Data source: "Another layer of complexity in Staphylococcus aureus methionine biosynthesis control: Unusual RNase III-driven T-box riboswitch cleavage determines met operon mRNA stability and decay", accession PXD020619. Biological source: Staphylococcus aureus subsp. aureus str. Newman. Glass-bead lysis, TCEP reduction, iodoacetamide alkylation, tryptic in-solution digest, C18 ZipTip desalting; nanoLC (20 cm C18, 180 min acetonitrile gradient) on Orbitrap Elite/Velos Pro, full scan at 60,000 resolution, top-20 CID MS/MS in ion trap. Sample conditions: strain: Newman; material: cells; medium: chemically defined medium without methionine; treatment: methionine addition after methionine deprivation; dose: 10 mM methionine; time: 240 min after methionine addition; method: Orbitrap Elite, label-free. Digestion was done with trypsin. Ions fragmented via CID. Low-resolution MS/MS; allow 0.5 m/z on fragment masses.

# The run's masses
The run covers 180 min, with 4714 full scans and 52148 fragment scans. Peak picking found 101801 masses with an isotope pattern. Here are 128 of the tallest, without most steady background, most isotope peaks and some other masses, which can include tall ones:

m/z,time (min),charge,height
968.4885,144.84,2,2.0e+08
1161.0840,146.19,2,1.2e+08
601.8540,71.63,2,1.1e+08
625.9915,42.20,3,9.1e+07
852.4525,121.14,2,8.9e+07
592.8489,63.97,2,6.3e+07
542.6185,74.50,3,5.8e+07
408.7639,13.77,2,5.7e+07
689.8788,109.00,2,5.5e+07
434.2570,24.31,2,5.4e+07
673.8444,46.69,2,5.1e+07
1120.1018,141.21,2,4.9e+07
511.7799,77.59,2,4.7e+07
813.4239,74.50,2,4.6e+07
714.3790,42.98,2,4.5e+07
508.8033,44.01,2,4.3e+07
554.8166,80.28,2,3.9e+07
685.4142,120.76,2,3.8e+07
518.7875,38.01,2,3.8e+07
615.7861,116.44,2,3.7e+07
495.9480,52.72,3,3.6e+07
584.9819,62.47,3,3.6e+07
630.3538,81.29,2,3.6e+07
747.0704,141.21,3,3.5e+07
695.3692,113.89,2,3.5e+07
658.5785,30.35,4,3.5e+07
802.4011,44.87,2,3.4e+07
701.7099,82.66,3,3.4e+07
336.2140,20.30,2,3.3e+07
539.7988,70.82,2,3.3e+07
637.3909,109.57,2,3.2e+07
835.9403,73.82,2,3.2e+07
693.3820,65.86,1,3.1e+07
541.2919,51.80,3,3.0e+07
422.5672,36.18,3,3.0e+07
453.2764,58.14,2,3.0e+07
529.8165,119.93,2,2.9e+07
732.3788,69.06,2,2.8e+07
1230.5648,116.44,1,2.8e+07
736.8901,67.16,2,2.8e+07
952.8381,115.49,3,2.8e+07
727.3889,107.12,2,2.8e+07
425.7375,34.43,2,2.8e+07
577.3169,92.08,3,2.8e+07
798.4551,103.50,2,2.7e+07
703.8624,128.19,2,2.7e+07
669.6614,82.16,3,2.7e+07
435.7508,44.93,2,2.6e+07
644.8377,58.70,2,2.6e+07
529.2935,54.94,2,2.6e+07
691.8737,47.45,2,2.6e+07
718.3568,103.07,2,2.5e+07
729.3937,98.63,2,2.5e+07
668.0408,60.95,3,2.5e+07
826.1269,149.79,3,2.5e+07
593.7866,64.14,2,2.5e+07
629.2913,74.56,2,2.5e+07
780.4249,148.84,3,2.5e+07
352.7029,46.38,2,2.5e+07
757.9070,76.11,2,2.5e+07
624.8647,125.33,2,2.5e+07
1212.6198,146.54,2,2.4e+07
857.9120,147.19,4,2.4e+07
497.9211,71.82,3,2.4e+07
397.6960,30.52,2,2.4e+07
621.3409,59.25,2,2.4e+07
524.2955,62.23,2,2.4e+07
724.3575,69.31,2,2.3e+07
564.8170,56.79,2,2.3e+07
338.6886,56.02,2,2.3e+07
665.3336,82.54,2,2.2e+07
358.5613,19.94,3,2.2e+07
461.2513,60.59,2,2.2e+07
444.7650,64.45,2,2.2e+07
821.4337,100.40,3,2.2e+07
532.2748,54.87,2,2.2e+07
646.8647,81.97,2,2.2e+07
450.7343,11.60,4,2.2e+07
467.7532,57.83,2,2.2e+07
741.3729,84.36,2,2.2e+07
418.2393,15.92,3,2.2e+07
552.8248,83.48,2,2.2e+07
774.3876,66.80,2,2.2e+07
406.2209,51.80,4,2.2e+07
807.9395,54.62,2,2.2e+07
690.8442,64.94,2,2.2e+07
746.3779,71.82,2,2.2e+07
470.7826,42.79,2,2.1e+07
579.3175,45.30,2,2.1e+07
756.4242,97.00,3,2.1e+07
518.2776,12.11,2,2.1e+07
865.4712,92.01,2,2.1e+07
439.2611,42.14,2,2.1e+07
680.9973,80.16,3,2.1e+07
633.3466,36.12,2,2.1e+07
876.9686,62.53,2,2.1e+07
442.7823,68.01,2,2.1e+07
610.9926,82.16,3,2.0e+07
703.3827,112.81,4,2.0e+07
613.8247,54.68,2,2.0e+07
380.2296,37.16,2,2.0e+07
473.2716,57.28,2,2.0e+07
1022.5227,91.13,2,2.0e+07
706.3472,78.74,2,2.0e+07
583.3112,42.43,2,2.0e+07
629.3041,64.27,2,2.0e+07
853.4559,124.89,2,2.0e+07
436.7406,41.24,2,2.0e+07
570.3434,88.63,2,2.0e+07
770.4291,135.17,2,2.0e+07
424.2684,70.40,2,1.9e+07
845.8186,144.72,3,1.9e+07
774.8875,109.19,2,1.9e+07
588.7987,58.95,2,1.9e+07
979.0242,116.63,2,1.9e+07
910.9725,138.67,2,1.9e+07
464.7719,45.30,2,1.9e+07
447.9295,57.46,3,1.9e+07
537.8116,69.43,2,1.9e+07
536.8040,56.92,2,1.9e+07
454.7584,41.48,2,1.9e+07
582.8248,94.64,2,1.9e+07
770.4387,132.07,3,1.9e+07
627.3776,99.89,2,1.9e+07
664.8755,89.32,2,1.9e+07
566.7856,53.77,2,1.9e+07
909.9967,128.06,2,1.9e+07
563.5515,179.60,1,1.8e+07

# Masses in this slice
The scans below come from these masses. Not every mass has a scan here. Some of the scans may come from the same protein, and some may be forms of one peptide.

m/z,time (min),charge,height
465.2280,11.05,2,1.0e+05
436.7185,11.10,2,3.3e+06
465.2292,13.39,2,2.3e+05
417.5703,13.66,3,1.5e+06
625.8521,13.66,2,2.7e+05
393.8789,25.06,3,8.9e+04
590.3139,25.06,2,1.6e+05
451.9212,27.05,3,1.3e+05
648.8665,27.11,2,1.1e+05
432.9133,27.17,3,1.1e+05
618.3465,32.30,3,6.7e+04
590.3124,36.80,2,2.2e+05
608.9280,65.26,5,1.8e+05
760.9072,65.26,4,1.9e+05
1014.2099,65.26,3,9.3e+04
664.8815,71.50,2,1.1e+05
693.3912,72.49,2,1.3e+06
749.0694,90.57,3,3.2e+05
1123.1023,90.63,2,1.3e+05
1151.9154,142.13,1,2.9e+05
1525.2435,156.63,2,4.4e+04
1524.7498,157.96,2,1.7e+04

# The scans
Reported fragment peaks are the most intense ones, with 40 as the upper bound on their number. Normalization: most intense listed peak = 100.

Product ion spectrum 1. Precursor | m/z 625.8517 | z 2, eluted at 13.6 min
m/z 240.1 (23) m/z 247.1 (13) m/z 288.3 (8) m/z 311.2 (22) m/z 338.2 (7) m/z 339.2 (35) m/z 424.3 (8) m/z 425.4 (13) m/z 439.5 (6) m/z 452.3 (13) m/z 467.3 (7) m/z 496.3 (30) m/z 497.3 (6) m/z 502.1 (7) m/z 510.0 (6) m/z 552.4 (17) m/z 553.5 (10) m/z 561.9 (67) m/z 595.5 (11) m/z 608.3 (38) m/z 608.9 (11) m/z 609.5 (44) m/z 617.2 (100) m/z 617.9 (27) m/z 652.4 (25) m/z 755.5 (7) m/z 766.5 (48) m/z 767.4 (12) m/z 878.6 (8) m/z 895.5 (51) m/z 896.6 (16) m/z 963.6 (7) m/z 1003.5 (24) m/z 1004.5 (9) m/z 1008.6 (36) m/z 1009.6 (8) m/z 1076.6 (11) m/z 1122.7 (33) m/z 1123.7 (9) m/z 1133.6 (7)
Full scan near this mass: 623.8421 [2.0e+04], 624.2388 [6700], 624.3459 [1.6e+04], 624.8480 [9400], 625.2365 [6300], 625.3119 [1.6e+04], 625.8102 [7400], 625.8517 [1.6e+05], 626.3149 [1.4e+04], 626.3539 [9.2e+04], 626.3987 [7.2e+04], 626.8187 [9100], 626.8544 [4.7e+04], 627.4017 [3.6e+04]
Sequence: KNIENGVAHIR
How sure: confident, 99%
Fragment matches:
m/z 240.1 (23) [unassigned] m/z 247.1 (13) [unassigned] m/z 288.3 (8) [y2] m/z 311.2 (22) [unassigned] m/z 338.2 (7) [b3-H2O] m/z 339.2 (35) [b3-NH3] m/z 424.3 (8) [unassigned] m/z 425.4 (13) [y3] m/z 439.5 (6) [unassigned] m/z 452.3 (13) [unassigned] m/z 467.3 (7) [b4-H2O] m/z 496.3 (30) [y4] m/z 497.3 (6) [y4+i] m/z 502.1 (7) [unassigned] m/z 510.0 (6) [unassigned] m/z 552.4 (17) [unassigned] m/z 553.5 (10) [unassigned] m/z 561.9 (67) [y10(2+)] m/z 595.5 (11) [y5] m/z 608.3 (38) [unassigned] m/z 608.9 (11) [unassigned] m/z 609.5 (44) [unassigned] m/z 617.2 (100) [p-H2O(2+)] m/z 617.9 (27) [unassigned] m/z 652.4 (25) [y6] m/z 755.5 (7) [b7] m/z 766.5 (48) [y7] m/z 767.4 (12) [y7+i] m/z 878.6 (8) [y8-NH3] m/z 895.5 (51) [y8] m/z 896.6 (16) [y8+i] m/z 963.6 (7) [b9] m/z 1003.5 (24) [unassigned] m/z 1004.5 (9) [unassigned] m/z 1008.6 (36) [y9] m/z 1009.6 (8) [y9+i] m/z 1076.6 (11) [b10] m/z 1122.7 (33) [y10] m/z 1123.7 (9) [y10+i] m/z 1133.6 (7) [unassigned]

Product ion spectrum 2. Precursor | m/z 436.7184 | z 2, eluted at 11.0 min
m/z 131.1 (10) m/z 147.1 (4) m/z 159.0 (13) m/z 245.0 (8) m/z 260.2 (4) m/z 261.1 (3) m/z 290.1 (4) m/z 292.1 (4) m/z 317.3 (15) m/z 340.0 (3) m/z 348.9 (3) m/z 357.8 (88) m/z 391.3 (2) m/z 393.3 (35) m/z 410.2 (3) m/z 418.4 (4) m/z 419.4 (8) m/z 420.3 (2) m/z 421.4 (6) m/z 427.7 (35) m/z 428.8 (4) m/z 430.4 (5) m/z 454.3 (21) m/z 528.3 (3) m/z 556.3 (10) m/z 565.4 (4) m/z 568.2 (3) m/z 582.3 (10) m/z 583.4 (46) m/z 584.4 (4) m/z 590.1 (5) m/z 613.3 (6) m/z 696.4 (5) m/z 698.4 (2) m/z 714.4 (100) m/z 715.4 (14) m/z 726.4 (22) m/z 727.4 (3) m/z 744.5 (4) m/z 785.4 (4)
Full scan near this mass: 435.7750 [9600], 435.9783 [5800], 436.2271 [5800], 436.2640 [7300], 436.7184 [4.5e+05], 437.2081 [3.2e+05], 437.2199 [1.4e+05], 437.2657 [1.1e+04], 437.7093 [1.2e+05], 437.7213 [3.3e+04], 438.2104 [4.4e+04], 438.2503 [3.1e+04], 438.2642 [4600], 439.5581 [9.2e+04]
Sequence: SAMEHGLK
How sure: confident, 99%
Fragment matches:
m/z 131.1 (10) [a2] m/z 147.1 (4) [y1] m/z 159.0 (13) [b2] m/z 245.0 (8) [unassigned] m/z 260.2 (4) [y2] m/z 261.1 (3) [unassigned] m/z 290.1 (4) [b3] m/z 292.1 (4) [unassigned] m/z 317.3 (15) [y3] m/z 340.0 (3) [unassigned] m/z 348.9 (3) [unassigned] m/z 357.8 (88) [y6(2+)] m/z 391.3 (2) [a4] m/z 393.3 (35) [y7(2+)] m/z 410.2 (3) [unassigned] m/z 418.4 (4) [unassigned] m/z 419.4 (8) [unassigned] m/z 420.3 (2) [unassigned] m/z 421.4 (6) [unassigned] m/z 427.7 (35) [p-H2O(2+)] m/z 428.8 (4) [unassigned] m/z 430.4 (5) [unassigned] m/z 454.3 (21) [y4] m/z 528.3 (3) [a5] m/z 556.3 (10) [b5] m/z 565.4 (4) [y5-H2O] m/z 568.2 (3) [unassigned] m/z 582.3 (10) [unassigned] m/z 583.4 (46) [y5] m/z 584.4 (4) [y5+i] m/z 590.1 (5) [unassigned] m/z 613.3 (6) [b6] m/z 696.4 (5) [y6-H2O] m/z 698.4 (2) [a7] m/z 714.4 (100) [y6] m/z 715.4 (14) [y6+i] m/z 726.4 (22) [b7] m/z 727.4 (3) [b7+i] m/z 744.5 (4) [unassigned] m/z 785.4 (4) [y7]

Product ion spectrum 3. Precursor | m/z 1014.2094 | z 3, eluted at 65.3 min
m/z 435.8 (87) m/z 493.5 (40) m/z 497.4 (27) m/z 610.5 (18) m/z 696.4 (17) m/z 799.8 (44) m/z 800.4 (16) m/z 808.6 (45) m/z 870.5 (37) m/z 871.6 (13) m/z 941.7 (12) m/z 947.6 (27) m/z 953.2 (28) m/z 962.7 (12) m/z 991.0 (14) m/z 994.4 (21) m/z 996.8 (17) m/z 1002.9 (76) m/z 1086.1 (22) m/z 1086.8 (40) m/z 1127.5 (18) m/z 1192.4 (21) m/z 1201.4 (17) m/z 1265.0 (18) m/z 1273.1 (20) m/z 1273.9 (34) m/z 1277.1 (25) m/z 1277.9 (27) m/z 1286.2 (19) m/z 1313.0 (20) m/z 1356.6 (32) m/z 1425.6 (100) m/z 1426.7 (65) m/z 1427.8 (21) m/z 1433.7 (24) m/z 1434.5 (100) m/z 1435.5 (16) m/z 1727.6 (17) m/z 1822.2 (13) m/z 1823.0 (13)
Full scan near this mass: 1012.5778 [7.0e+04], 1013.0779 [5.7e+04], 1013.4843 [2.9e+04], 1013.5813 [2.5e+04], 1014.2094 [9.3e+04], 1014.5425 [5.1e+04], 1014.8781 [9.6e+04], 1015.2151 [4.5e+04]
Sequence: ALQSAGLEVTAIRDVTPVPHN[+0.9840]GC[+57.0215]RPPKR
How sure: fairly confident, 85%
Fragment matches:
m/z 435.8 (87) [y7(2+)] m/z 493.5 (40) [y8(2+)] m/z 497.4 (27) [y4] m/z 610.5 (18) [y10(2+)] m/z 696.4 (17) [unassigned] m/z 799.8 (44) [unassigned] m/z 800.4 (16) [unassigned] m/z 808.6 (45) [y14(2+)] m/z 870.5 (37) [y7] m/z 871.6 (13) [y7+i] m/z 941.7 (12) [unassigned] m/z 947.6 (27) [unassigned] m/z 953.2 (28) [y26(3+)] m/z 962.7 (12) [unassigned] m/z 991.0 (14) [unassigned] m/z 994.4 (21) [unassigned] m/z 996.8 (17) [unassigned] m/z 1002.9 (76) [unassigned] m/z 1086.1 (22) [b21(2+)] m/z 1086.8 (40) [y19(2+)] m/z 1127.5 (18) [y20-H2O(2+) or y20-NH3(2+)] m/z 1192.4 (21) [unassigned] m/z 1201.4 (17) [unassigned] m/z 1265.0 (18) [unassigned] m/z 1273.1 (20) [b24(2+)] m/z 1273.9 (34) [unassigned] m/z 1277.1 (25) [y23-H2O(2+) or y23-NH3(2+)] m/z 1277.9 (27) [unassigned] m/z 1286.2 (19) [y23(2+)] m/z 1313.0 (20) [b25-NH3(2+) or y24-NH3(2+)] m/z 1356.6 (32) [unassigned] m/z 1425.6 (100) [unassigned] m/z 1426.7 (65) [unassigned] m/z 1427.8 (21) [unassigned] m/z 1433.7 (24) [b27(2+)] m/z 1434.5 (100) [unassigned] m/z 1435.5 (16) [unassigned] m/z 1727.6 (17) [unassigned] m/z 1822.2 (13) [b18] m/z 1823.0 (13) [b18+i]

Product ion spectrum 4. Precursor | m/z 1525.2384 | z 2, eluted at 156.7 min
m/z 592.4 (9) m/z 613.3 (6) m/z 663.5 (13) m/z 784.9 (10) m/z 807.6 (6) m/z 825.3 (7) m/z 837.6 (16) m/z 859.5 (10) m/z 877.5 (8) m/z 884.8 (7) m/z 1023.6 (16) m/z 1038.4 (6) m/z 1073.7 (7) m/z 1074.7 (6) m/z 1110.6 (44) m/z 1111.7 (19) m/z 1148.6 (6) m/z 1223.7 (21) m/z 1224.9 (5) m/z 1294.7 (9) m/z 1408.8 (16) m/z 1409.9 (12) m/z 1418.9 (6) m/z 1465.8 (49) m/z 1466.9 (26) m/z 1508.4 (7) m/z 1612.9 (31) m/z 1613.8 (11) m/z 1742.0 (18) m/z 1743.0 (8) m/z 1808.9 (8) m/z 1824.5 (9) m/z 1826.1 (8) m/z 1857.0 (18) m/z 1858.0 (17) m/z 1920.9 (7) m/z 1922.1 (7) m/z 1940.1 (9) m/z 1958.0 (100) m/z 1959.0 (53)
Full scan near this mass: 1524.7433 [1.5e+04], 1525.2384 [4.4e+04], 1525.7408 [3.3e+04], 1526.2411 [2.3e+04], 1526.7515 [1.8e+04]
Sequence: STFNNTIVTITDEFGNALSWSSAGALGFK as its M+1 isotope
How sure: leaning, 65%
Alternatives: STFNNTIVTITDEFGN[+0.9840]ALSWSSAGALGFK (doubtful, 5%)
Fragment matches, taking the likeliest candidate:
m/z 592.4 (9) [y6] m/z 613.3 (6) [unassigned] m/z 663.5 (13) [y7] m/z 784.9 (10) [unassigned] m/z 807.6 (6) [unassigned] m/z 825.3 (7) [unassigned] m/z 837.6 (16) [y9] m/z 859.5 (10) [b8-H2O] m/z 877.5 (8) [b8] m/z 884.8 (7) [unassigned] m/z 1023.6 (16) [y10] m/z 1038.4 (6) [unassigned] m/z 1073.7 (7) [b10-H2O] m/z 1074.7 (6) [unassigned] m/z 1110.6 (44) [y11] m/z 1111.7 (19) [y11+i] m/z 1148.6 (6) [unassigned] m/z 1223.7 (21) [y12] m/z 1224.9 (5) [unassigned] m/z 1294.7 (9) [y13] m/z 1408.8 (16) [y14] m/z 1409.9 (12) [y14+i] m/z 1418.9 (6) [b13-H2O] m/z 1465.8 (49) [y15] m/z 1466.9 (26) [y15+i] m/z 1508.4 (7) [unassigned] m/z 1612.9 (31) [y16] m/z 1613.8 (11) [y16+i] m/z 1742.0 (18) [y17] m/z 1743.0 (8) [y17+i] m/z 1808.9 (8) [b17-NH3] m/z 1824.5 (9) [unassigned] m/z 1826.1 (8) [b17] m/z 1857.0 (18) [y18] m/z 1858.0 (17) [y18+i] m/z 1920.9 (7) [b18-H2O] m/z 1922.1 (7) [unassigned] m/z 1940.1 (9) [y19-H2O] m/z 1958.0 (100) [y19] m/z 1959.0 (53) [y19+i]

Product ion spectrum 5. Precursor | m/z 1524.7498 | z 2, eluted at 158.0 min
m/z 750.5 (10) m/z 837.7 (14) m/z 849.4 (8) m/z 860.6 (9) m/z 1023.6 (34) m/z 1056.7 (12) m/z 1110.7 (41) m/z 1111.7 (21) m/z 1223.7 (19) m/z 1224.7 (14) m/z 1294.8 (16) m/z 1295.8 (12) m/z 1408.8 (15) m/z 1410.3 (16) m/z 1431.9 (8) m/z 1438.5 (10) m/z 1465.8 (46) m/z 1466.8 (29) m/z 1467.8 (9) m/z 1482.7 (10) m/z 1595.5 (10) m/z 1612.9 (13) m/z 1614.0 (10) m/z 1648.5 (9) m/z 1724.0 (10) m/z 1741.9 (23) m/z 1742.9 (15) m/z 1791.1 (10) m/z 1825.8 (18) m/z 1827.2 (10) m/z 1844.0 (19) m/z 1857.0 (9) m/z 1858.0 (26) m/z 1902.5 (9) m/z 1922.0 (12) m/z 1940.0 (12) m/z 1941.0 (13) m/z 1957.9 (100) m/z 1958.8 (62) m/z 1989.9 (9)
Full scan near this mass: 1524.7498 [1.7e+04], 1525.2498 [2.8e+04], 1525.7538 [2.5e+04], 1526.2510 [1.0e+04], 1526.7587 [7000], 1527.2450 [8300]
Sequence: STFNNTIVTITDEFGNALSWSSAGALGFK
How sure: fairly confident, 90%
Fragment matches:
m/z 750.5 (10) [y8] m/z 837.7 (14) [y9] m/z 849.4 (8) [a8] m/z 860.6 (9) [b8-NH3] m/z 1023.6 (34) [y10] m/z 1056.7 (12) [unassigned] m/z 1110.7 (41) [y11] m/z 1111.7 (21) [y11+i] m/z 1223.7 (19) [y12] m/z 1224.7 (14) [y12+i] m/z 1294.8 (16) [y13] m/z 1295.8 (12) [y13+i] m/z 1408.8 (15) [y14 or a13] m/z 1410.3 (16) [unassigned] m/z 1431.9 (8) [unassigned] m/z 1438.5 (10) [unassigned] m/z 1465.8 (46) [y15] m/z 1466.8 (29) [y15+i] m/z 1467.8 (9) [unassigned] m/z 1482.7 (10) [unassigned] m/z 1595.5 (10) [unassigned] m/z 1612.9 (13) [y16] m/z 1614.0 (10) [y16+i] m/z 1648.5 (9) [unassigned] m/z 1724.0 (10) [y17-H2O] m/z 1741.9 (23) [y17] m/z 1742.9 (15) [y17+i] m/z 1791.1 (10) [unassigned] m/z 1825.8 (18) [unassigned] m/z 1827.2 (10) [unassigned] m/z 1844.0 (19) [unassigned] m/z 1857.0 (9) [y18] m/z 1858.0 (26) [unassigned] m/z 1902.5 (9) [unassigned] m/z 1922.0 (12) [b18-NH3] m/z 1940.0 (12) [y19-H2O] m/z 1941.0 (13) [y19-H2O+i] m/z 1957.9 (100) [y19] m/z 1958.8 (62) [y19+i] m/z 1989.9 (9) [unassigned]

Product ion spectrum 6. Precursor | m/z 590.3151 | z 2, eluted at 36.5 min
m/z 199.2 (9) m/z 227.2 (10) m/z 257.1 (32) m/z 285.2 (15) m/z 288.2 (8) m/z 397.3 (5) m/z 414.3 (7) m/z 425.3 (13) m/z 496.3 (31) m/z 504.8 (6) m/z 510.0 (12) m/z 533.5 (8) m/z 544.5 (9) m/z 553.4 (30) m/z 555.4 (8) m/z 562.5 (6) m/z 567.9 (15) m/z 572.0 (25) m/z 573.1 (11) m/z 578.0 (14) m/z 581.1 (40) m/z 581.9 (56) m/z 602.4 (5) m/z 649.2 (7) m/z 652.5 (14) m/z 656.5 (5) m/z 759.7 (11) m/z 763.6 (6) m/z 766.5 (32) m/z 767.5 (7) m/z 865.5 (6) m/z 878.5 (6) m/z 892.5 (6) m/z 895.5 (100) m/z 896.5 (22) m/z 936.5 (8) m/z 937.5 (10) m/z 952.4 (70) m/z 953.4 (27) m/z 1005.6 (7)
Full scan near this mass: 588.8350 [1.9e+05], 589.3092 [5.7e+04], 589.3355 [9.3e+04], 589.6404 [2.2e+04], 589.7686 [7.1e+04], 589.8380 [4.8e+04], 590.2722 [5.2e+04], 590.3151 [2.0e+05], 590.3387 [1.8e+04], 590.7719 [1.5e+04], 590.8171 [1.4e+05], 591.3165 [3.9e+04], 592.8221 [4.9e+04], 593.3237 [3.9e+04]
Compared with scan 1, this peptide measures about 71.07 Da lighter. Recurring here: scan 1's y2, y3, y4, y6, y7 and y8. Moved by the same mass: scan 1's b9 to 892.5 (b8 here), b10 to 1005.6 (b9 here).
Sequence: [+57.0215]-NIENGVAHIR
How sure: tentative, 55%
Fragment matches:
m/z 199.2 (9) [unassigned] m/z 227.2 (10) [unassigned] m/z 257.1 (32) [a2] m/z 285.2 (15) [b2] m/z 288.2 (8) [y2] m/z 397.3 (5) [b3-NH3] m/z 414.3 (7) [b3] m/z 425.3 (13) [y3] m/z 496.3 (31) [y4] m/z 504.8 (6) [y9(2+)] m/z 510.0 (12) [unassigned] m/z 533.5 (8) [unassigned] m/z 544.5 (9) [unassigned] m/z 553.4 (30) [unassigned] m/z 555.4 (8) [unassigned] m/z 562.5 (6) [unassigned] m/z 567.9 (15) [unassigned] m/z 572.0 (25) [unassigned] m/z 573.1 (11) [unassigned] m/z 578.0 (14) [unassigned] m/z 581.1 (40) [p-H2O(2+)] m/z 581.9 (56) [unassigned] m/z 602.4 (5) [unassigned] m/z 649.2 (7) [unassigned] m/z 652.5 (14) [y6] m/z 656.5 (5) [unassigned] m/z 759.7 (11) [unassigned] m/z 763.6 (6) [unassigned] m/z 766.5 (32) [y7] m/z 767.5 (7) [y7+i] m/z 865.5 (6) [unassigned] m/z 878.5 (6) [y8-NH3] m/z 892.5 (6) [b8] m/z 895.5 (100) [y8] m/z 896.5 (22) [y8+i] m/z 936.5 (8) [unassigned] m/z 937.5 (10) [unassigned] m/z 952.4 (70) [unassigned] m/z 953.4 (27) [unassigned] m/z 1005.6 (7) [b9]

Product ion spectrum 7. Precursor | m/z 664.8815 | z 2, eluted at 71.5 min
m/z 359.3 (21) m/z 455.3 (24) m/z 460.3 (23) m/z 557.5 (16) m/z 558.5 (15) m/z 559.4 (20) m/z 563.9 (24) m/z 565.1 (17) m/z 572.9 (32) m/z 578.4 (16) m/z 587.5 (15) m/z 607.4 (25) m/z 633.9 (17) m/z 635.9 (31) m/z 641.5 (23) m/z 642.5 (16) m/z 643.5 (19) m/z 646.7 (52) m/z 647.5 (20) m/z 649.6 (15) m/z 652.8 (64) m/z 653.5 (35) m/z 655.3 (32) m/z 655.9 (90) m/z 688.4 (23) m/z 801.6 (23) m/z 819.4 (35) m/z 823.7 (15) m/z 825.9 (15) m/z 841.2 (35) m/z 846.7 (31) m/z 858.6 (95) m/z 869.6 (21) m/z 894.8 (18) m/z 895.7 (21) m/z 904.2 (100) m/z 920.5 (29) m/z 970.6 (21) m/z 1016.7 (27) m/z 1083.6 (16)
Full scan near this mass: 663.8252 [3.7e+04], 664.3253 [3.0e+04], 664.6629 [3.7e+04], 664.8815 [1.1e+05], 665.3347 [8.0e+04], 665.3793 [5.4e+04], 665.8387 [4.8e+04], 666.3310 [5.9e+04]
Sequence: ALQSAGLEVTAIR
How sure: confident, 99%
Fragment matches:
m/z 359.3 (21) [y3] m/z 455.3 (24) [unassigned] m/z 460.3 (23) [y4] m/z 557.5 (16) [unassigned] m/z 558.5 (15) [unassigned] m/z 559.4 (20) [y5] m/z 563.9 (24) [unassigned] m/z 565.1 (17) [unassigned] m/z 572.9 (32) [y11(2+)] m/z 578.4 (16) [unassigned] m/z 587.5 (15) [unassigned] m/z 607.4 (25) [unassigned] m/z 633.9 (17) [unassigned] m/z 635.9 (31) [unassigned] m/z 641.5 (23) [b7] m/z 642.5 (16) [unassigned] m/z 643.5 (19) [unassigned] m/z 646.7 (52) [unassigned] m/z 647.5 (20) [unassigned] m/z 649.6 (15) [unassigned] m/z 652.8 (64) [unassigned] m/z 653.5 (35) [unassigned] m/z 655.3 (32) [unassigned] m/z 655.9 (90) [p-H2O(2+)] m/z 688.4 (23) [y6] m/z 801.6 (23) [y7] m/z 819.4 (35) [unassigned] m/z 823.7 (15) [unassigned] m/z 825.9 (15) [unassigned] m/z 841.2 (35) [unassigned] m/z 846.7 (31) [unassigned] m/z 858.6 (95) [y8] m/z 869.6 (21) [b9] m/z 894.8 (18) [unassigned] m/z 895.7 (21) [unassigned] m/z 904.2 (100) [unassigned] m/z 920.5 (29) [unassigned] m/z 970.6 (21) [b10] m/z 1016.7 (27) [y10] m/z 1083.6 (16) [unassigned]

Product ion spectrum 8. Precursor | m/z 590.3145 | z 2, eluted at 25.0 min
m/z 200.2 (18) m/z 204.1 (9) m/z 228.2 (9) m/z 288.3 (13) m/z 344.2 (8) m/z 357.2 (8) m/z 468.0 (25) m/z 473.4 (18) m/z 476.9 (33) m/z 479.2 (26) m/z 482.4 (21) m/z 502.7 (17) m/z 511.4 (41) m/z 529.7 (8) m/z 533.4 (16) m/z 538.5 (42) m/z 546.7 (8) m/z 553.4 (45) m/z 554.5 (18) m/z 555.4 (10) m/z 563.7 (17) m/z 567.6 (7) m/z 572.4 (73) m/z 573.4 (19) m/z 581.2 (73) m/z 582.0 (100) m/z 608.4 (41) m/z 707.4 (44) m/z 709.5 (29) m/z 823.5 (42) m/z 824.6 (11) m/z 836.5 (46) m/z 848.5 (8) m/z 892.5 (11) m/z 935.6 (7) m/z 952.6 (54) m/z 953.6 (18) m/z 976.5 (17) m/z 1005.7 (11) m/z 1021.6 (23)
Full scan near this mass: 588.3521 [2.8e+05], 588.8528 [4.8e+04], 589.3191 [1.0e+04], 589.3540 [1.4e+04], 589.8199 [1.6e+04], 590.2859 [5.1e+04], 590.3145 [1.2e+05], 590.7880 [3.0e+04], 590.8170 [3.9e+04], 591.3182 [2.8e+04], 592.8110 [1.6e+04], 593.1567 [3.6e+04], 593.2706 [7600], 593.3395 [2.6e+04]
Against scan 1, the neutral mass is about 71.07 Da lighter. The peaks in common include scan 1's y2. Shifted by that mass: that scan's b9 to 892.5 (b8 here), b10 to 1005.7 (b9 here).
Sequence: NIENGVAH[+57.0215]IR
How sure: fairly confident, 90%
Fragment matches:
m/z 200.2 (18) [a2] m/z 204.1 (9) [unassigned] m/z 228.2 (9) [b2] m/z 288.3 (13) [y2] m/z 344.2 (8) [unassigned] m/z 357.2 (8) [b3] m/z 468.0 (25) [y8-H2O(2+)] m/z 473.4 (18) [unassigned] m/z 476.9 (33) [y8(2+)] m/z 479.2 (26) [unassigned] m/z 482.4 (21) [y3] m/z 502.7 (17) [unassigned] m/z 511.4 (41) [unassigned] m/z 529.7 (8) [unassigned] m/z 533.4 (16) [y9(2+)] m/z 538.5 (42) [unassigned] m/z 546.7 (8) [unassigned] m/z 553.4 (45) [y4] m/z 554.5 (18) [y4+i] m/z 555.4 (10) [unassigned] m/z 563.7 (17) [unassigned] m/z 567.6 (7) [unassigned] m/z 572.4 (73) [unassigned] m/z 573.4 (19) [unassigned] m/z 581.2 (73) [p-H2O(2+)] m/z 582.0 (100) [unassigned] m/z 608.4 (41) [unassigned] m/z 707.4 (44) [unassigned] m/z 709.5 (29) [y6] m/z 823.5 (42) [y7] m/z 824.6 (11) [y7+i] m/z 836.5 (46) [unassigned] m/z 848.5 (8) [unassigned] m/z 892.5 (11) [b8] m/z 935.6 (7) [y8-NH3] m/z 952.6 (54) [y8] m/z 953.6 (18) [y8+i] m/z 976.5 (17) [unassigned] m/z 1005.7 (11) [b9] m/z 1021.6 (23) [unassigned]

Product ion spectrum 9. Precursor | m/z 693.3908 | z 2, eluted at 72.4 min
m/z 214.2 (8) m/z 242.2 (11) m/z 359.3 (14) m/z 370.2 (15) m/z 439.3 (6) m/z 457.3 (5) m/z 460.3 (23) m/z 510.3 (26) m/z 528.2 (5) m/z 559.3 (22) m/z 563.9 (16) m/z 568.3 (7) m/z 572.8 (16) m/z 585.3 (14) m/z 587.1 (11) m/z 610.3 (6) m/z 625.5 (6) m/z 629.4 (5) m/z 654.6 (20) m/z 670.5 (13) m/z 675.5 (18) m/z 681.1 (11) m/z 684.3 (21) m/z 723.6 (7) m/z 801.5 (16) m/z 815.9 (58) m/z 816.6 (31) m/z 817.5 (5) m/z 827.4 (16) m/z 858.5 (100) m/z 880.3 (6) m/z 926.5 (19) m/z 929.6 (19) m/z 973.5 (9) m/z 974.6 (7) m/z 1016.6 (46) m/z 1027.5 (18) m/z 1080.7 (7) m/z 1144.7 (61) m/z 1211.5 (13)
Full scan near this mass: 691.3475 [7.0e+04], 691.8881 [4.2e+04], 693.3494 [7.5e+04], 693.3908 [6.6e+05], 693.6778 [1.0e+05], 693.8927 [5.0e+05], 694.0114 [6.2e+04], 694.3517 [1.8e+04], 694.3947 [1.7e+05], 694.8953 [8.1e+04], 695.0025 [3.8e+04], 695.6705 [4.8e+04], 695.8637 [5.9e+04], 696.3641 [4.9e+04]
Relative to scan 7, this peptide measures about 57.02 Da heavier. The peaks in common include that scan's y3, y4, y5, y7, y8, y10 and y11(2+). Shifted by that mass: that scan's b9 to 926.5, b10 to 1027.5.
Sequence: [+57.0215]-ALQSAGLEVTAIR
How sure: fairly confident, 85%
Fragment matches:
m/z 214.2 (8) [a2] m/z 242.2 (11) [b2] m/z 359.3 (14) [y3] m/z 370.2 (15) [b3] m/z 439.3 (6) [b4-H2O] m/z 457.3 (5) [b4] m/z 460.3 (23) [y4] m/z 510.3 (26) [b5-H2O] m/z 528.2 (5) [b5] m/z 559.3 (22) [y5] m/z 563.9 (16) [y11-H2O(2+)] m/z 568.3 (7) [b6-NH3] m/z 572.8 (16) [y11(2+)] m/z 585.3 (14) [b6] m/z 587.1 (11) [unassigned] m/z 610.3 (6) [unassigned] m/z 625.5 (6) [unassigned] m/z 629.4 (5) [y12(2+)] m/z 654.6 (20) [unassigned] m/z 670.5 (13) [y6-H2O or a7] m/z 675.5 (18) [unassigned] m/z 681.1 (11) [unassigned] m/z 684.3 (21) [p-H2O(2+)] m/z 723.6 (7) [unassigned] m/z 801.5 (16) [y7] m/z 815.9 (58) [unassigned] m/z 816.6 (31) [unassigned] m/z 817.5 (5) [unassigned] m/z 827.4 (16) [b8] m/z 858.5 (100) [y8] m/z 880.3 (6) [unassigned] m/z 926.5 (19) [b9] m/z 929.6 (19) [y9] m/z 973.5 (9) [unassigned] m/z 974.6 (7) [unassigned] m/z 1016.6 (46) [y10] m/z 1027.5 (18) [b10] m/z 1080.7 (7) [b11-H2O] m/z 1144.7 (61) [y11] m/z 1211.5 (13) [unassigned]

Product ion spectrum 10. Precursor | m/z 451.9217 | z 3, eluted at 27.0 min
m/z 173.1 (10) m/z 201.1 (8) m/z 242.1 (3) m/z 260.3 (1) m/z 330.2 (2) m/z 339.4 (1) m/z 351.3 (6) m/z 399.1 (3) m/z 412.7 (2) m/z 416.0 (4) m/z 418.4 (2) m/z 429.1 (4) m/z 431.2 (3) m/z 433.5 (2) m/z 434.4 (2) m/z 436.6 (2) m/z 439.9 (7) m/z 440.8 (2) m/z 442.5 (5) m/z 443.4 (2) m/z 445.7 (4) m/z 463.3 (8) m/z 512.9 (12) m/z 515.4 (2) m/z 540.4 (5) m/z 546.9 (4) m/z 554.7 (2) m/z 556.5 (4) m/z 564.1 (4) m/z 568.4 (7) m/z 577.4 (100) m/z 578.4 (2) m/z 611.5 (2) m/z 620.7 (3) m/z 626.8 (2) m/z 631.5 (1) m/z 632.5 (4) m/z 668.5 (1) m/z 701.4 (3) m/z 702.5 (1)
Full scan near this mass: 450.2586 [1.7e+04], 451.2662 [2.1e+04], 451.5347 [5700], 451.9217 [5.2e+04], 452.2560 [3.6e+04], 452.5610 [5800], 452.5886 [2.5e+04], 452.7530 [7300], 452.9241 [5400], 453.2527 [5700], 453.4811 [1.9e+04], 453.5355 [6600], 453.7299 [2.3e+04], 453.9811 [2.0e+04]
Sequence: TVEVTVK[+57.0215]GPGPGR
How sure: leaning, 70%
Fragment matches:
m/z 173.1 (10) [a2] m/z 201.1 (8) [b2] m/z 242.1 (3) [unassigned] m/z 260.3 (1) [unassigned] m/z 330.2 (2) [b3] m/z 339.4 (1) [unassigned] m/z 351.3 (6) [unassigned] m/z 399.1 (3) [unassigned] m/z 412.7 (2) [unassigned] m/z 416.0 (4) [unassigned] m/z 418.4 (2) [unassigned] m/z 429.1 (4) [b4] m/z 431.2 (3) [unassigned] m/z 433.5 (2) [unassigned] m/z 434.4 (2) [unassigned] m/z 436.6 (2) [unassigned] m/z 439.9 (7) [unassigned] m/z 440.8 (2) [unassigned] m/z 442.5 (5) [unassigned] m/z 443.4 (2) [unassigned] m/z 445.7 (4) [unassigned] m/z 463.3 (8) [y9(2+)] m/z 512.9 (12) [y10(2+)] m/z 515.4 (2) [unassigned] m/z 540.4 (5) [y6] m/z 546.9 (4) [unassigned] m/z 554.7 (2) [unassigned] m/z 556.5 (4) [unassigned] m/z 564.1 (4) [unassigned] m/z 568.4 (7) [unassigned] m/z 577.4 (100) [y11(2+)] m/z 578.4 (2) [unassigned] m/z 611.5 (2) [unassigned] m/z 620.7 (3) [unassigned] m/z 626.8 (2) [unassigned] m/z 631.5 (1) [unassigned] m/z 632.5 (4) [unassigned] m/z 668.5 (1) [unassigned] m/z 701.4 (3) [unassigned] m/z 702.5 (1) [unassigned]

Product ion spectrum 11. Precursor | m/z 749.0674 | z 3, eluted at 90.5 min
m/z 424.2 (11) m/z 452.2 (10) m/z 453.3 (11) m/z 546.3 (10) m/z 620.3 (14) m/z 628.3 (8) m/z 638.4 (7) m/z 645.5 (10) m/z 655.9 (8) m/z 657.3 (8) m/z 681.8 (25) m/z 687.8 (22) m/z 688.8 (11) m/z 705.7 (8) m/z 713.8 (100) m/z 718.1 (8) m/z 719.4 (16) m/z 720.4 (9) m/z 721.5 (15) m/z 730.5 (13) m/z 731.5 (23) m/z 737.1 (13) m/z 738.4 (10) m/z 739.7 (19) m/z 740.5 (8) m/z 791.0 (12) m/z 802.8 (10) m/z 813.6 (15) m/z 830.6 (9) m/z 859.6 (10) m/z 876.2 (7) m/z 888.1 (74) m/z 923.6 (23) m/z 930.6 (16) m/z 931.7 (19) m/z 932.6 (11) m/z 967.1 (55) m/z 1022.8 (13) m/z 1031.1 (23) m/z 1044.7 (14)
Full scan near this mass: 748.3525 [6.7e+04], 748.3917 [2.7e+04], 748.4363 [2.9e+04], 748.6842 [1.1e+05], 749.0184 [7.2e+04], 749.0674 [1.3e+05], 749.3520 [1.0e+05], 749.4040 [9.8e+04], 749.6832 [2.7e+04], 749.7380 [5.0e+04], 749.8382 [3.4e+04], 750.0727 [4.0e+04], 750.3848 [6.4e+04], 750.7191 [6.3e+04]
Sequence: ALQSAGLEVTAIRDVTPVPHNG
How sure: confident, 99%
Fragment matches:
m/z 424.2 (11) [y4] m/z 452.2 (10) [unassigned] m/z 453.3 (11) [b5-H2O] m/z 546.3 (10) [y10(2+)] m/z 620.3 (14) [y6] m/z 628.3 (8) [unassigned] m/z 638.4 (7) [y12(2+)] m/z 645.5 (10) [unassigned] m/z 655.9 (8) [b13(2+)] m/z 657.3 (8) [unassigned] m/z 681.8 (25) [unassigned] m/z 687.8 (22) [unassigned] m/z 688.8 (11) [unassigned] m/z 705.7 (8) [unassigned] m/z 713.8 (100) [b14(2+)] m/z 718.1 (8) [unassigned] m/z 719.4 (16) [unassigned] m/z 720.4 (9) [unassigned] m/z 721.5 (15) [y7] m/z 730.5 (13) [unassigned] m/z 731.5 (23) [unassigned] m/z 737.1 (13) [unassigned] m/z 738.4 (10) [unassigned] m/z 739.7 (19) [unassigned] m/z 740.5 (8) [unassigned] m/z 791.0 (12) [unassigned] m/z 802.8 (10) [y15(2+)] m/z 813.6 (15) [b16(2+)] m/z 830.6 (9) [unassigned] m/z 859.6 (10) [y16(2+)] m/z 876.2 (7) [unassigned] m/z 888.1 (74) [y17(2+)] m/z 923.6 (23) [y18(2+)] m/z 930.6 (16) [unassigned] m/z 931.7 (19) [unassigned] m/z 932.6 (11) [unassigned] m/z 967.1 (55) [y19(2+)] m/z 1022.8 (13) [unassigned] m/z 1031.1 (23) [y20(2+)] m/z 1044.7 (14) [unassigned]

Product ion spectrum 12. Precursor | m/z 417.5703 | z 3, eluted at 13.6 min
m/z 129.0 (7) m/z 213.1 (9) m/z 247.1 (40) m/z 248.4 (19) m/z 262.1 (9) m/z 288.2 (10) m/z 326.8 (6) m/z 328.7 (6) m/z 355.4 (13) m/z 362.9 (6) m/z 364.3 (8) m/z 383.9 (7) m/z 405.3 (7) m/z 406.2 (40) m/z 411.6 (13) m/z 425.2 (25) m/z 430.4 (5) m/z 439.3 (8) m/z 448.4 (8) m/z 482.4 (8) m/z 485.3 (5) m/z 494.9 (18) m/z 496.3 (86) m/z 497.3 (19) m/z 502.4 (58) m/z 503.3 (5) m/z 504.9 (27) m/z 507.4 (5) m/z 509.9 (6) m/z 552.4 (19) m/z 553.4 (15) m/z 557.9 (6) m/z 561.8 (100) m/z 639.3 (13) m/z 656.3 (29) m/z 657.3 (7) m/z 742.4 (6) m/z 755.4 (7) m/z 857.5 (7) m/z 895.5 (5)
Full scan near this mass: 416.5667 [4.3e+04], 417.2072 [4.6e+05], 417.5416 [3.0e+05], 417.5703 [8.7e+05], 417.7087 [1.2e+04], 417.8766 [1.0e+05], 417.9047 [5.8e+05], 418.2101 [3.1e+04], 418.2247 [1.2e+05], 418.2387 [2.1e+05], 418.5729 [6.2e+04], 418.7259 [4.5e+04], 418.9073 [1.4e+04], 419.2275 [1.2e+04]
The same neutral mass as scan 1, at another charge and at about the same time. Recurring here: that scan's b7, y2, y3, y4, y8 and y10(2+).
Sequence: KNIENGVAHIR
How sure: confident, 99%
Fragment matches:
m/z 129.0 (7) [unassigned] m/z 213.1 (9) [y3(2+)] m/z 247.1 (40) [unassigned] m/z 248.4 (19) [unassigned] m/z 262.1 (9) [unassigned] m/z 288.2 (10) [y2] m/z 326.8 (6) [y6(2+)] m/z 328.7 (6) [b6(2+)] m/z 355.4 (13) [unassigned] m/z 362.9 (6) [unassigned] m/z 364.3 (8) [unassigned] m/z 383.9 (7) [y7(2+)] m/z 405.3 (7) [unassigned] m/z 406.2 (40) [unassigned] m/z 411.6 (13) [p-H2O(3+)] m/z 425.2 (25) [y3] m/z 430.4 (5) [unassigned] m/z 439.3 (8) [y8-H2O(2+)] m/z 448.4 (8) [y8(2+)] m/z 482.4 (8) [b9(2+)] m/z 485.3 (5) [b4] m/z 494.9 (18) [unassigned] m/z 496.3 (86) [y4] m/z 497.3 (19) [y4+i] m/z 502.4 (58) [unassigned] m/z 503.3 (5) [unassigned] m/z 504.9 (27) [y9(2+)] m/z 507.4 (5) [unassigned] m/z 509.9 (6) [unassigned] m/z 552.4 (19) [unassigned] m/z 553.4 (15) [unassigned] m/z 557.9 (6) [unassigned] m/z 561.8 (100) [y10(2+)] m/z 639.3 (13) [b6-NH3] m/z 656.3 (29) [b6] m/z 657.3 (7) [b6+i] m/z 742.4 (6) [unassigned] m/z 755.4 (7) [b7] m/z 857.5 (7) [unassigned] m/z 895.5 (5) [y8]

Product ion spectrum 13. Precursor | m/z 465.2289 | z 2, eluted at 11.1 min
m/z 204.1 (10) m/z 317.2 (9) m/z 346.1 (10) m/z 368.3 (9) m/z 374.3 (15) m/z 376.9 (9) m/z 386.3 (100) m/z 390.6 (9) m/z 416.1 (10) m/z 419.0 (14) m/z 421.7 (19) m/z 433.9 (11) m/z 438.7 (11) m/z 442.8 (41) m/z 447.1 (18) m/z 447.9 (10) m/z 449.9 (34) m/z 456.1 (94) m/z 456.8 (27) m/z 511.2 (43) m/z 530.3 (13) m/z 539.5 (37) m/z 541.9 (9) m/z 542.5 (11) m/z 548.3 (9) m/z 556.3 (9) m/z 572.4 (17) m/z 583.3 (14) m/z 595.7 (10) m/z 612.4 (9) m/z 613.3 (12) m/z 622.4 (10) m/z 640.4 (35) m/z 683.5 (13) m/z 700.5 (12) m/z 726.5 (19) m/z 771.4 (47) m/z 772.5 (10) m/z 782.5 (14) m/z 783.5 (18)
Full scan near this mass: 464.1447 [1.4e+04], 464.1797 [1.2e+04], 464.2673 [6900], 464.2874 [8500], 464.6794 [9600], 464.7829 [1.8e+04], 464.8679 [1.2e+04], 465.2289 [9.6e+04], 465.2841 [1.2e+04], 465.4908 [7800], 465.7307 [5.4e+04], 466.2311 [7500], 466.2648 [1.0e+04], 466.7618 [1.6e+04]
Sequence: not identified

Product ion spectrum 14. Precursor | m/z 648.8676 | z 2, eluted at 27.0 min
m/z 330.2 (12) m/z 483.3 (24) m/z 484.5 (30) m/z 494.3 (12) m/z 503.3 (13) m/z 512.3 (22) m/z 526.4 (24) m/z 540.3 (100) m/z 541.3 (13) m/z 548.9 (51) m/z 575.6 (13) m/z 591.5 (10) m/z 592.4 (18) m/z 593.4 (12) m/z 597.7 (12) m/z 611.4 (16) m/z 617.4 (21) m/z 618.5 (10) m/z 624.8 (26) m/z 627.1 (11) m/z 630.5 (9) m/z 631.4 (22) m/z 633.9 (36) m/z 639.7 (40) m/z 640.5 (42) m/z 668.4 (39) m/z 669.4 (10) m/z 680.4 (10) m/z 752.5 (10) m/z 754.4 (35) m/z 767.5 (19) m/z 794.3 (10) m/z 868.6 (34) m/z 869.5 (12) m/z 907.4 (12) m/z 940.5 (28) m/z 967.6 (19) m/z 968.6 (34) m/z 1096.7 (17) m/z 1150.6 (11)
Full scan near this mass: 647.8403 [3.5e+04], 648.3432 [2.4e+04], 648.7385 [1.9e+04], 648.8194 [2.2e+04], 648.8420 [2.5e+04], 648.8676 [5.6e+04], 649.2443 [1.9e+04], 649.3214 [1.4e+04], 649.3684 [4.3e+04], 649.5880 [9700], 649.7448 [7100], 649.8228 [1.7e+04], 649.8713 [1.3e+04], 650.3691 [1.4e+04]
Sequence: TVEVTVKGPGPGR
How sure: confident, 99%
Fragment matches:
m/z 330.2 (12) [b3] m/z 483.3 (24) [y5] m/z 484.5 (30) [y10(2+)] m/z 494.3 (12) [unassigned] m/z 503.3 (13) [unassigned] m/z 512.3 (22) [b5-H2O] m/z 526.4 (24) [unassigned] m/z 540.3 (100) [y6] m/z 541.3 (13) [y6+i] m/z 548.9 (51) [y11(2+)] m/z 575.6 (13) [unassigned] m/z 591.5 (10) [unassigned] m/z 592.4 (18) [unassigned] m/z 593.4 (12) [unassigned] m/z 597.7 (12) [unassigned] m/z 611.4 (16) [b6-H2O] m/z 617.4 (21) [unassigned] m/z 618.5 (10) [unassigned] m/z 624.8 (26) [unassigned] m/z 627.1 (11) [unassigned] m/z 630.5 (9) [unassigned] m/z 631.4 (22) [unassigned] m/z 633.9 (36) [unassigned] m/z 639.7 (40) [p-H2O(2+)] m/z 640.5 (42) [unassigned] m/z 668.4 (39) [y7] m/z 669.4 (10) [y7+i] m/z 680.4 (10) [unassigned] m/z 752.5 (10) [unassigned] m/z 754.4 (35) [unassigned] m/z 767.5 (19) [y8] m/z 794.3 (10) [unassigned] m/z 868.6 (34) [y9] m/z 869.5 (12) [y9+i] m/z 907.4 (12) [unassigned] m/z 940.5 (28) [unassigned] m/z 967.6 (19) [y10] m/z 968.6 (34) [b10] m/z 1096.7 (17) [y11] m/z 1150.6 (11) [unassigned]

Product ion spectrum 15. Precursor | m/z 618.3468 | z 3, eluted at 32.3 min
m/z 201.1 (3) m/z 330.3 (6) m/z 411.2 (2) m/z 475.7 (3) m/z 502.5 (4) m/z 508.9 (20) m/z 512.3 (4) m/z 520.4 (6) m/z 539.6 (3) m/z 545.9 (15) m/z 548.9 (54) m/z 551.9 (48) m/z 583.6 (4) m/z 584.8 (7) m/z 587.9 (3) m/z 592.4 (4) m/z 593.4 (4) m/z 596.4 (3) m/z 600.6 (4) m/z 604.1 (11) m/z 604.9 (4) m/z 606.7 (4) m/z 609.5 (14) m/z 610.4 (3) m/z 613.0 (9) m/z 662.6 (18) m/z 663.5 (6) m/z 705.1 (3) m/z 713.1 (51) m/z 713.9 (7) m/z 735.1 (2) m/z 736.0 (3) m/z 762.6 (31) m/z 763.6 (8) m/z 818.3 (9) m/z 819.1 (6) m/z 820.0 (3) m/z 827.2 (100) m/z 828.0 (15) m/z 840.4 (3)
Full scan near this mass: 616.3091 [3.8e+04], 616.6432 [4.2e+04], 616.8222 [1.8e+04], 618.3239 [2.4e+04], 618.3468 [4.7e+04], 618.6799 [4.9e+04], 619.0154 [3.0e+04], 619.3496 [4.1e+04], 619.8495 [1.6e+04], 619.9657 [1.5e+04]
Against scan 14, the neutral mass is about 556.30 Da heavier. The peaks in common include that scan's b3. Shifted by that mass, divided by the ion's charge: scan 14's y10(2+) to 762.6 (y15(2+) here), y11(2+) to 827.2 (y16(2+) here).
Sequence: TVEVTVKGPGPGRESAIR
How sure: fairly confident, 90%
Fragment matches:
m/z 201.1 (3) [b2] m/z 330.3 (6) [b3] m/z 411.2 (2) [b4-H2O] m/z 475.7 (3) [unassigned] m/z 502.5 (4) [unassigned] m/z 508.9 (20) [y15(3+)] m/z 512.3 (4) [b5-H2O] m/z 520.4 (6) [y10(2+)] m/z 539.6 (3) [unassigned] m/z 545.9 (15) [unassigned] m/z 548.9 (54) [y11(2+)] m/z 551.9 (48) [y16(3+)] m/z 583.6 (4) [unassigned] m/z 584.8 (7) [unassigned] m/z 587.9 (3) [unassigned] m/z 592.4 (4) [unassigned] m/z 593.4 (4) [unassigned] m/z 596.4 (3) [unassigned] m/z 600.6 (4) [unassigned] m/z 604.1 (11) [y12-H2O(2+)] m/z 604.9 (4) [unassigned] m/z 606.7 (4) [unassigned] m/z 609.5 (14) [unassigned] m/z 610.4 (3) [unassigned] m/z 613.0 (9) [y12(2+)] m/z 662.6 (18) [y13(2+)] m/z 663.5 (6) [unassigned] m/z 705.1 (3) [unassigned] m/z 713.1 (51) [y14(2+)] m/z 713.9 (7) [unassigned] m/z 735.1 (2) [unassigned] m/z 736.0 (3) [unassigned] m/z 762.6 (31) [y15(2+)] m/z 763.6 (8) [unassigned] m/z 818.3 (9) [y16-H2O(2+)] m/z 819.1 (6) [unassigned] m/z 820.0 (3) [unassigned] m/z 827.2 (100) [y16(2+)] m/z 828.0 (15) [unassigned] m/z 840.4 (3) [unassigned]

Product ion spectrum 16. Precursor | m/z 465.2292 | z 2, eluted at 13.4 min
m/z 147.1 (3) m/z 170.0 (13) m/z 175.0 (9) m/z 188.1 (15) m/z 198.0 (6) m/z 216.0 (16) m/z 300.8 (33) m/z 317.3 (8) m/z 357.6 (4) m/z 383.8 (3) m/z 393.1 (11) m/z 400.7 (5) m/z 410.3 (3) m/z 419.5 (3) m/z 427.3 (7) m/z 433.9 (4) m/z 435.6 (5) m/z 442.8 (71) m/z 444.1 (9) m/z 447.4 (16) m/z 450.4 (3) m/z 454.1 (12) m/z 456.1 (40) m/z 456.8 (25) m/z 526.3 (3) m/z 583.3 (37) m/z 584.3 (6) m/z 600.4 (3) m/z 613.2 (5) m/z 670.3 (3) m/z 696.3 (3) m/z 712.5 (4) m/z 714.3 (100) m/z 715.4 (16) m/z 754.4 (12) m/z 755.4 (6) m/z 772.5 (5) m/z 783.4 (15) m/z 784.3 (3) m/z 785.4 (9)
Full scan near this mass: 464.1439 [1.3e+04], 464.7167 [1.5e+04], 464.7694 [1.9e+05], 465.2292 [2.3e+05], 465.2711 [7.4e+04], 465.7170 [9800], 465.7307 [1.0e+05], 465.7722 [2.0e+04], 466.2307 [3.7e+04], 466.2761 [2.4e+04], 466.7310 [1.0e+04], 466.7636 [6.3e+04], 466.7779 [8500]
Against scan 2, this peptide measures about 57.02 Da heavier. Recurring here: scan 2's y1, y3, y5, y6 and y7. Moved by the same mass: scan 2's b2 to 216.0, b5 to 613.2, b6 to 670.3, b7 to 783.4.
Sequence: [+57.0215]-SAMEHGLK
How sure: leaning, 70%
Fragment matches:
m/z 147.1 (3) [y1] m/z 170.0 (13) [unassigned] m/z 175.0 (9) [unassigned] m/z 188.1 (15) [a2] m/z 198.0 (6) [b2-H2O] m/z 216.0 (16) [b2] m/z 300.8 (33) [unassigned] m/z 317.3 (8) [y3] m/z 357.6 (4) [unassigned] m/z 383.8 (3) [unassigned] m/z 393.1 (11) [unassigned] m/z 400.7 (5) [unassigned] m/z 410.3 (3) [unassigned] m/z 419.5 (3) [unassigned] m/z 427.3 (7) [unassigned] m/z 433.9 (4) [unassigned] m/z 435.6 (5) [unassigned] m/z 442.8 (71) [unassigned] m/z 444.1 (9) [unassigned] m/z 447.4 (16) [unassigned] m/z 450.4 (3) [unassigned] m/z 454.1 (12) [unassigned] m/z 456.1 (40) [p-H2O(2+)] m/z 456.8 (25) [unassigned] m/z 526.3 (3) [unassigned] m/z 583.3 (37) [y5] m/z 584.3 (6) [y5+i] m/z 600.4 (3) [unassigned] m/z 613.2 (5) [b5] m/z 670.3 (3) [b6] m/z 696.3 (3) [y6-H2O] m/z 712.5 (4) [unassigned] m/z 714.3 (100) [y6] m/z 715.4 (16) [y6+i] m/z 754.4 (12) [unassigned] m/z 755.4 (6) [unassigned] m/z 772.5 (5) [unassigned] m/z 783.4 (15) [b7] m/z 784.3 (3) [b7+i] m/z 785.4 (9) [y7]

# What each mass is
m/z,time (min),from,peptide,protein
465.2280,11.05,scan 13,no label,-
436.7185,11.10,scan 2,SAMEHGLK,rpsK
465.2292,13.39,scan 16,[+57.0215]-SAMEHGLK (uncertain),"rpsK, if the peptide is right"
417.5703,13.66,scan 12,KNIENGVAHIR,rpsK
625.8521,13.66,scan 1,KNIENGVAHIR,rpsK
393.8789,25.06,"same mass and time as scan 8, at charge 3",NIENGVAH[+57.0215]IR,rpsK
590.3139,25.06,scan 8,NIENGVAH[+57.0215]IR,rpsK
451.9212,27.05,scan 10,TVEVTVK[+57.0215]GPGPGR (uncertain),"rpsK, if the peptide is right"
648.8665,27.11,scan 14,TVEVTVKGPGPGR,rpsK
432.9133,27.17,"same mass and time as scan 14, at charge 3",TVEVTVKGPGPGR,rpsK
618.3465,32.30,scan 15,TVEVTVKGPGPGRESAIR,rpsK
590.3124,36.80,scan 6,[+57.0215]-NIENGVAHIR (uncertain),"rpsK, if the peptide is right"
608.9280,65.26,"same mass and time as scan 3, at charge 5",ALQSAGLEVTAIRDVTPVPHN[+0.9840]GC[+57.0215]RPPKR,rpsK
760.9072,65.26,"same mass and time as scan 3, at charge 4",ALQSAGLEVTAIRDVTPVPHN[+0.9840]GC[+57.0215]RPPKR,rpsK
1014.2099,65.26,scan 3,ALQSAGLEVTAIRDVTPVPHN[+0.9840]GC[+57.0215]RPPKR,rpsK
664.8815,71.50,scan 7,ALQSAGLEVTAIR,rpsK
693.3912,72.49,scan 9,[+57.0215]-ALQSAGLEVTAIR,rpsK
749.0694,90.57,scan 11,ALQSAGLEVTAIRDVTPVPHNG,rpsK
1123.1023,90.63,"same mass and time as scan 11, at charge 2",ALQSAGLEVTAIRDVTPVPHNG,rpsK
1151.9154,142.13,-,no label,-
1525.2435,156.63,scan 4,STFNNTIVTITDEFGNALSWSSAGALGFK as its M+1 isotope (uncertain),"rpsK, if the peptide is right"
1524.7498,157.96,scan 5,STFNNTIVTITDEFGNALSWSSAGALGFK,rpsK

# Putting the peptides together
- Scans 1, 2, 3, 5, 7, 8, 9, 11, 12, 14 and 15: 9 peptides of Small ribosomal subunit protein uS11 (rpsK, A6QJ67). These scans cover residues 14-53 and 73-126 of its 129 residues. Scans 4, 6, 10 and 16 may belong here too.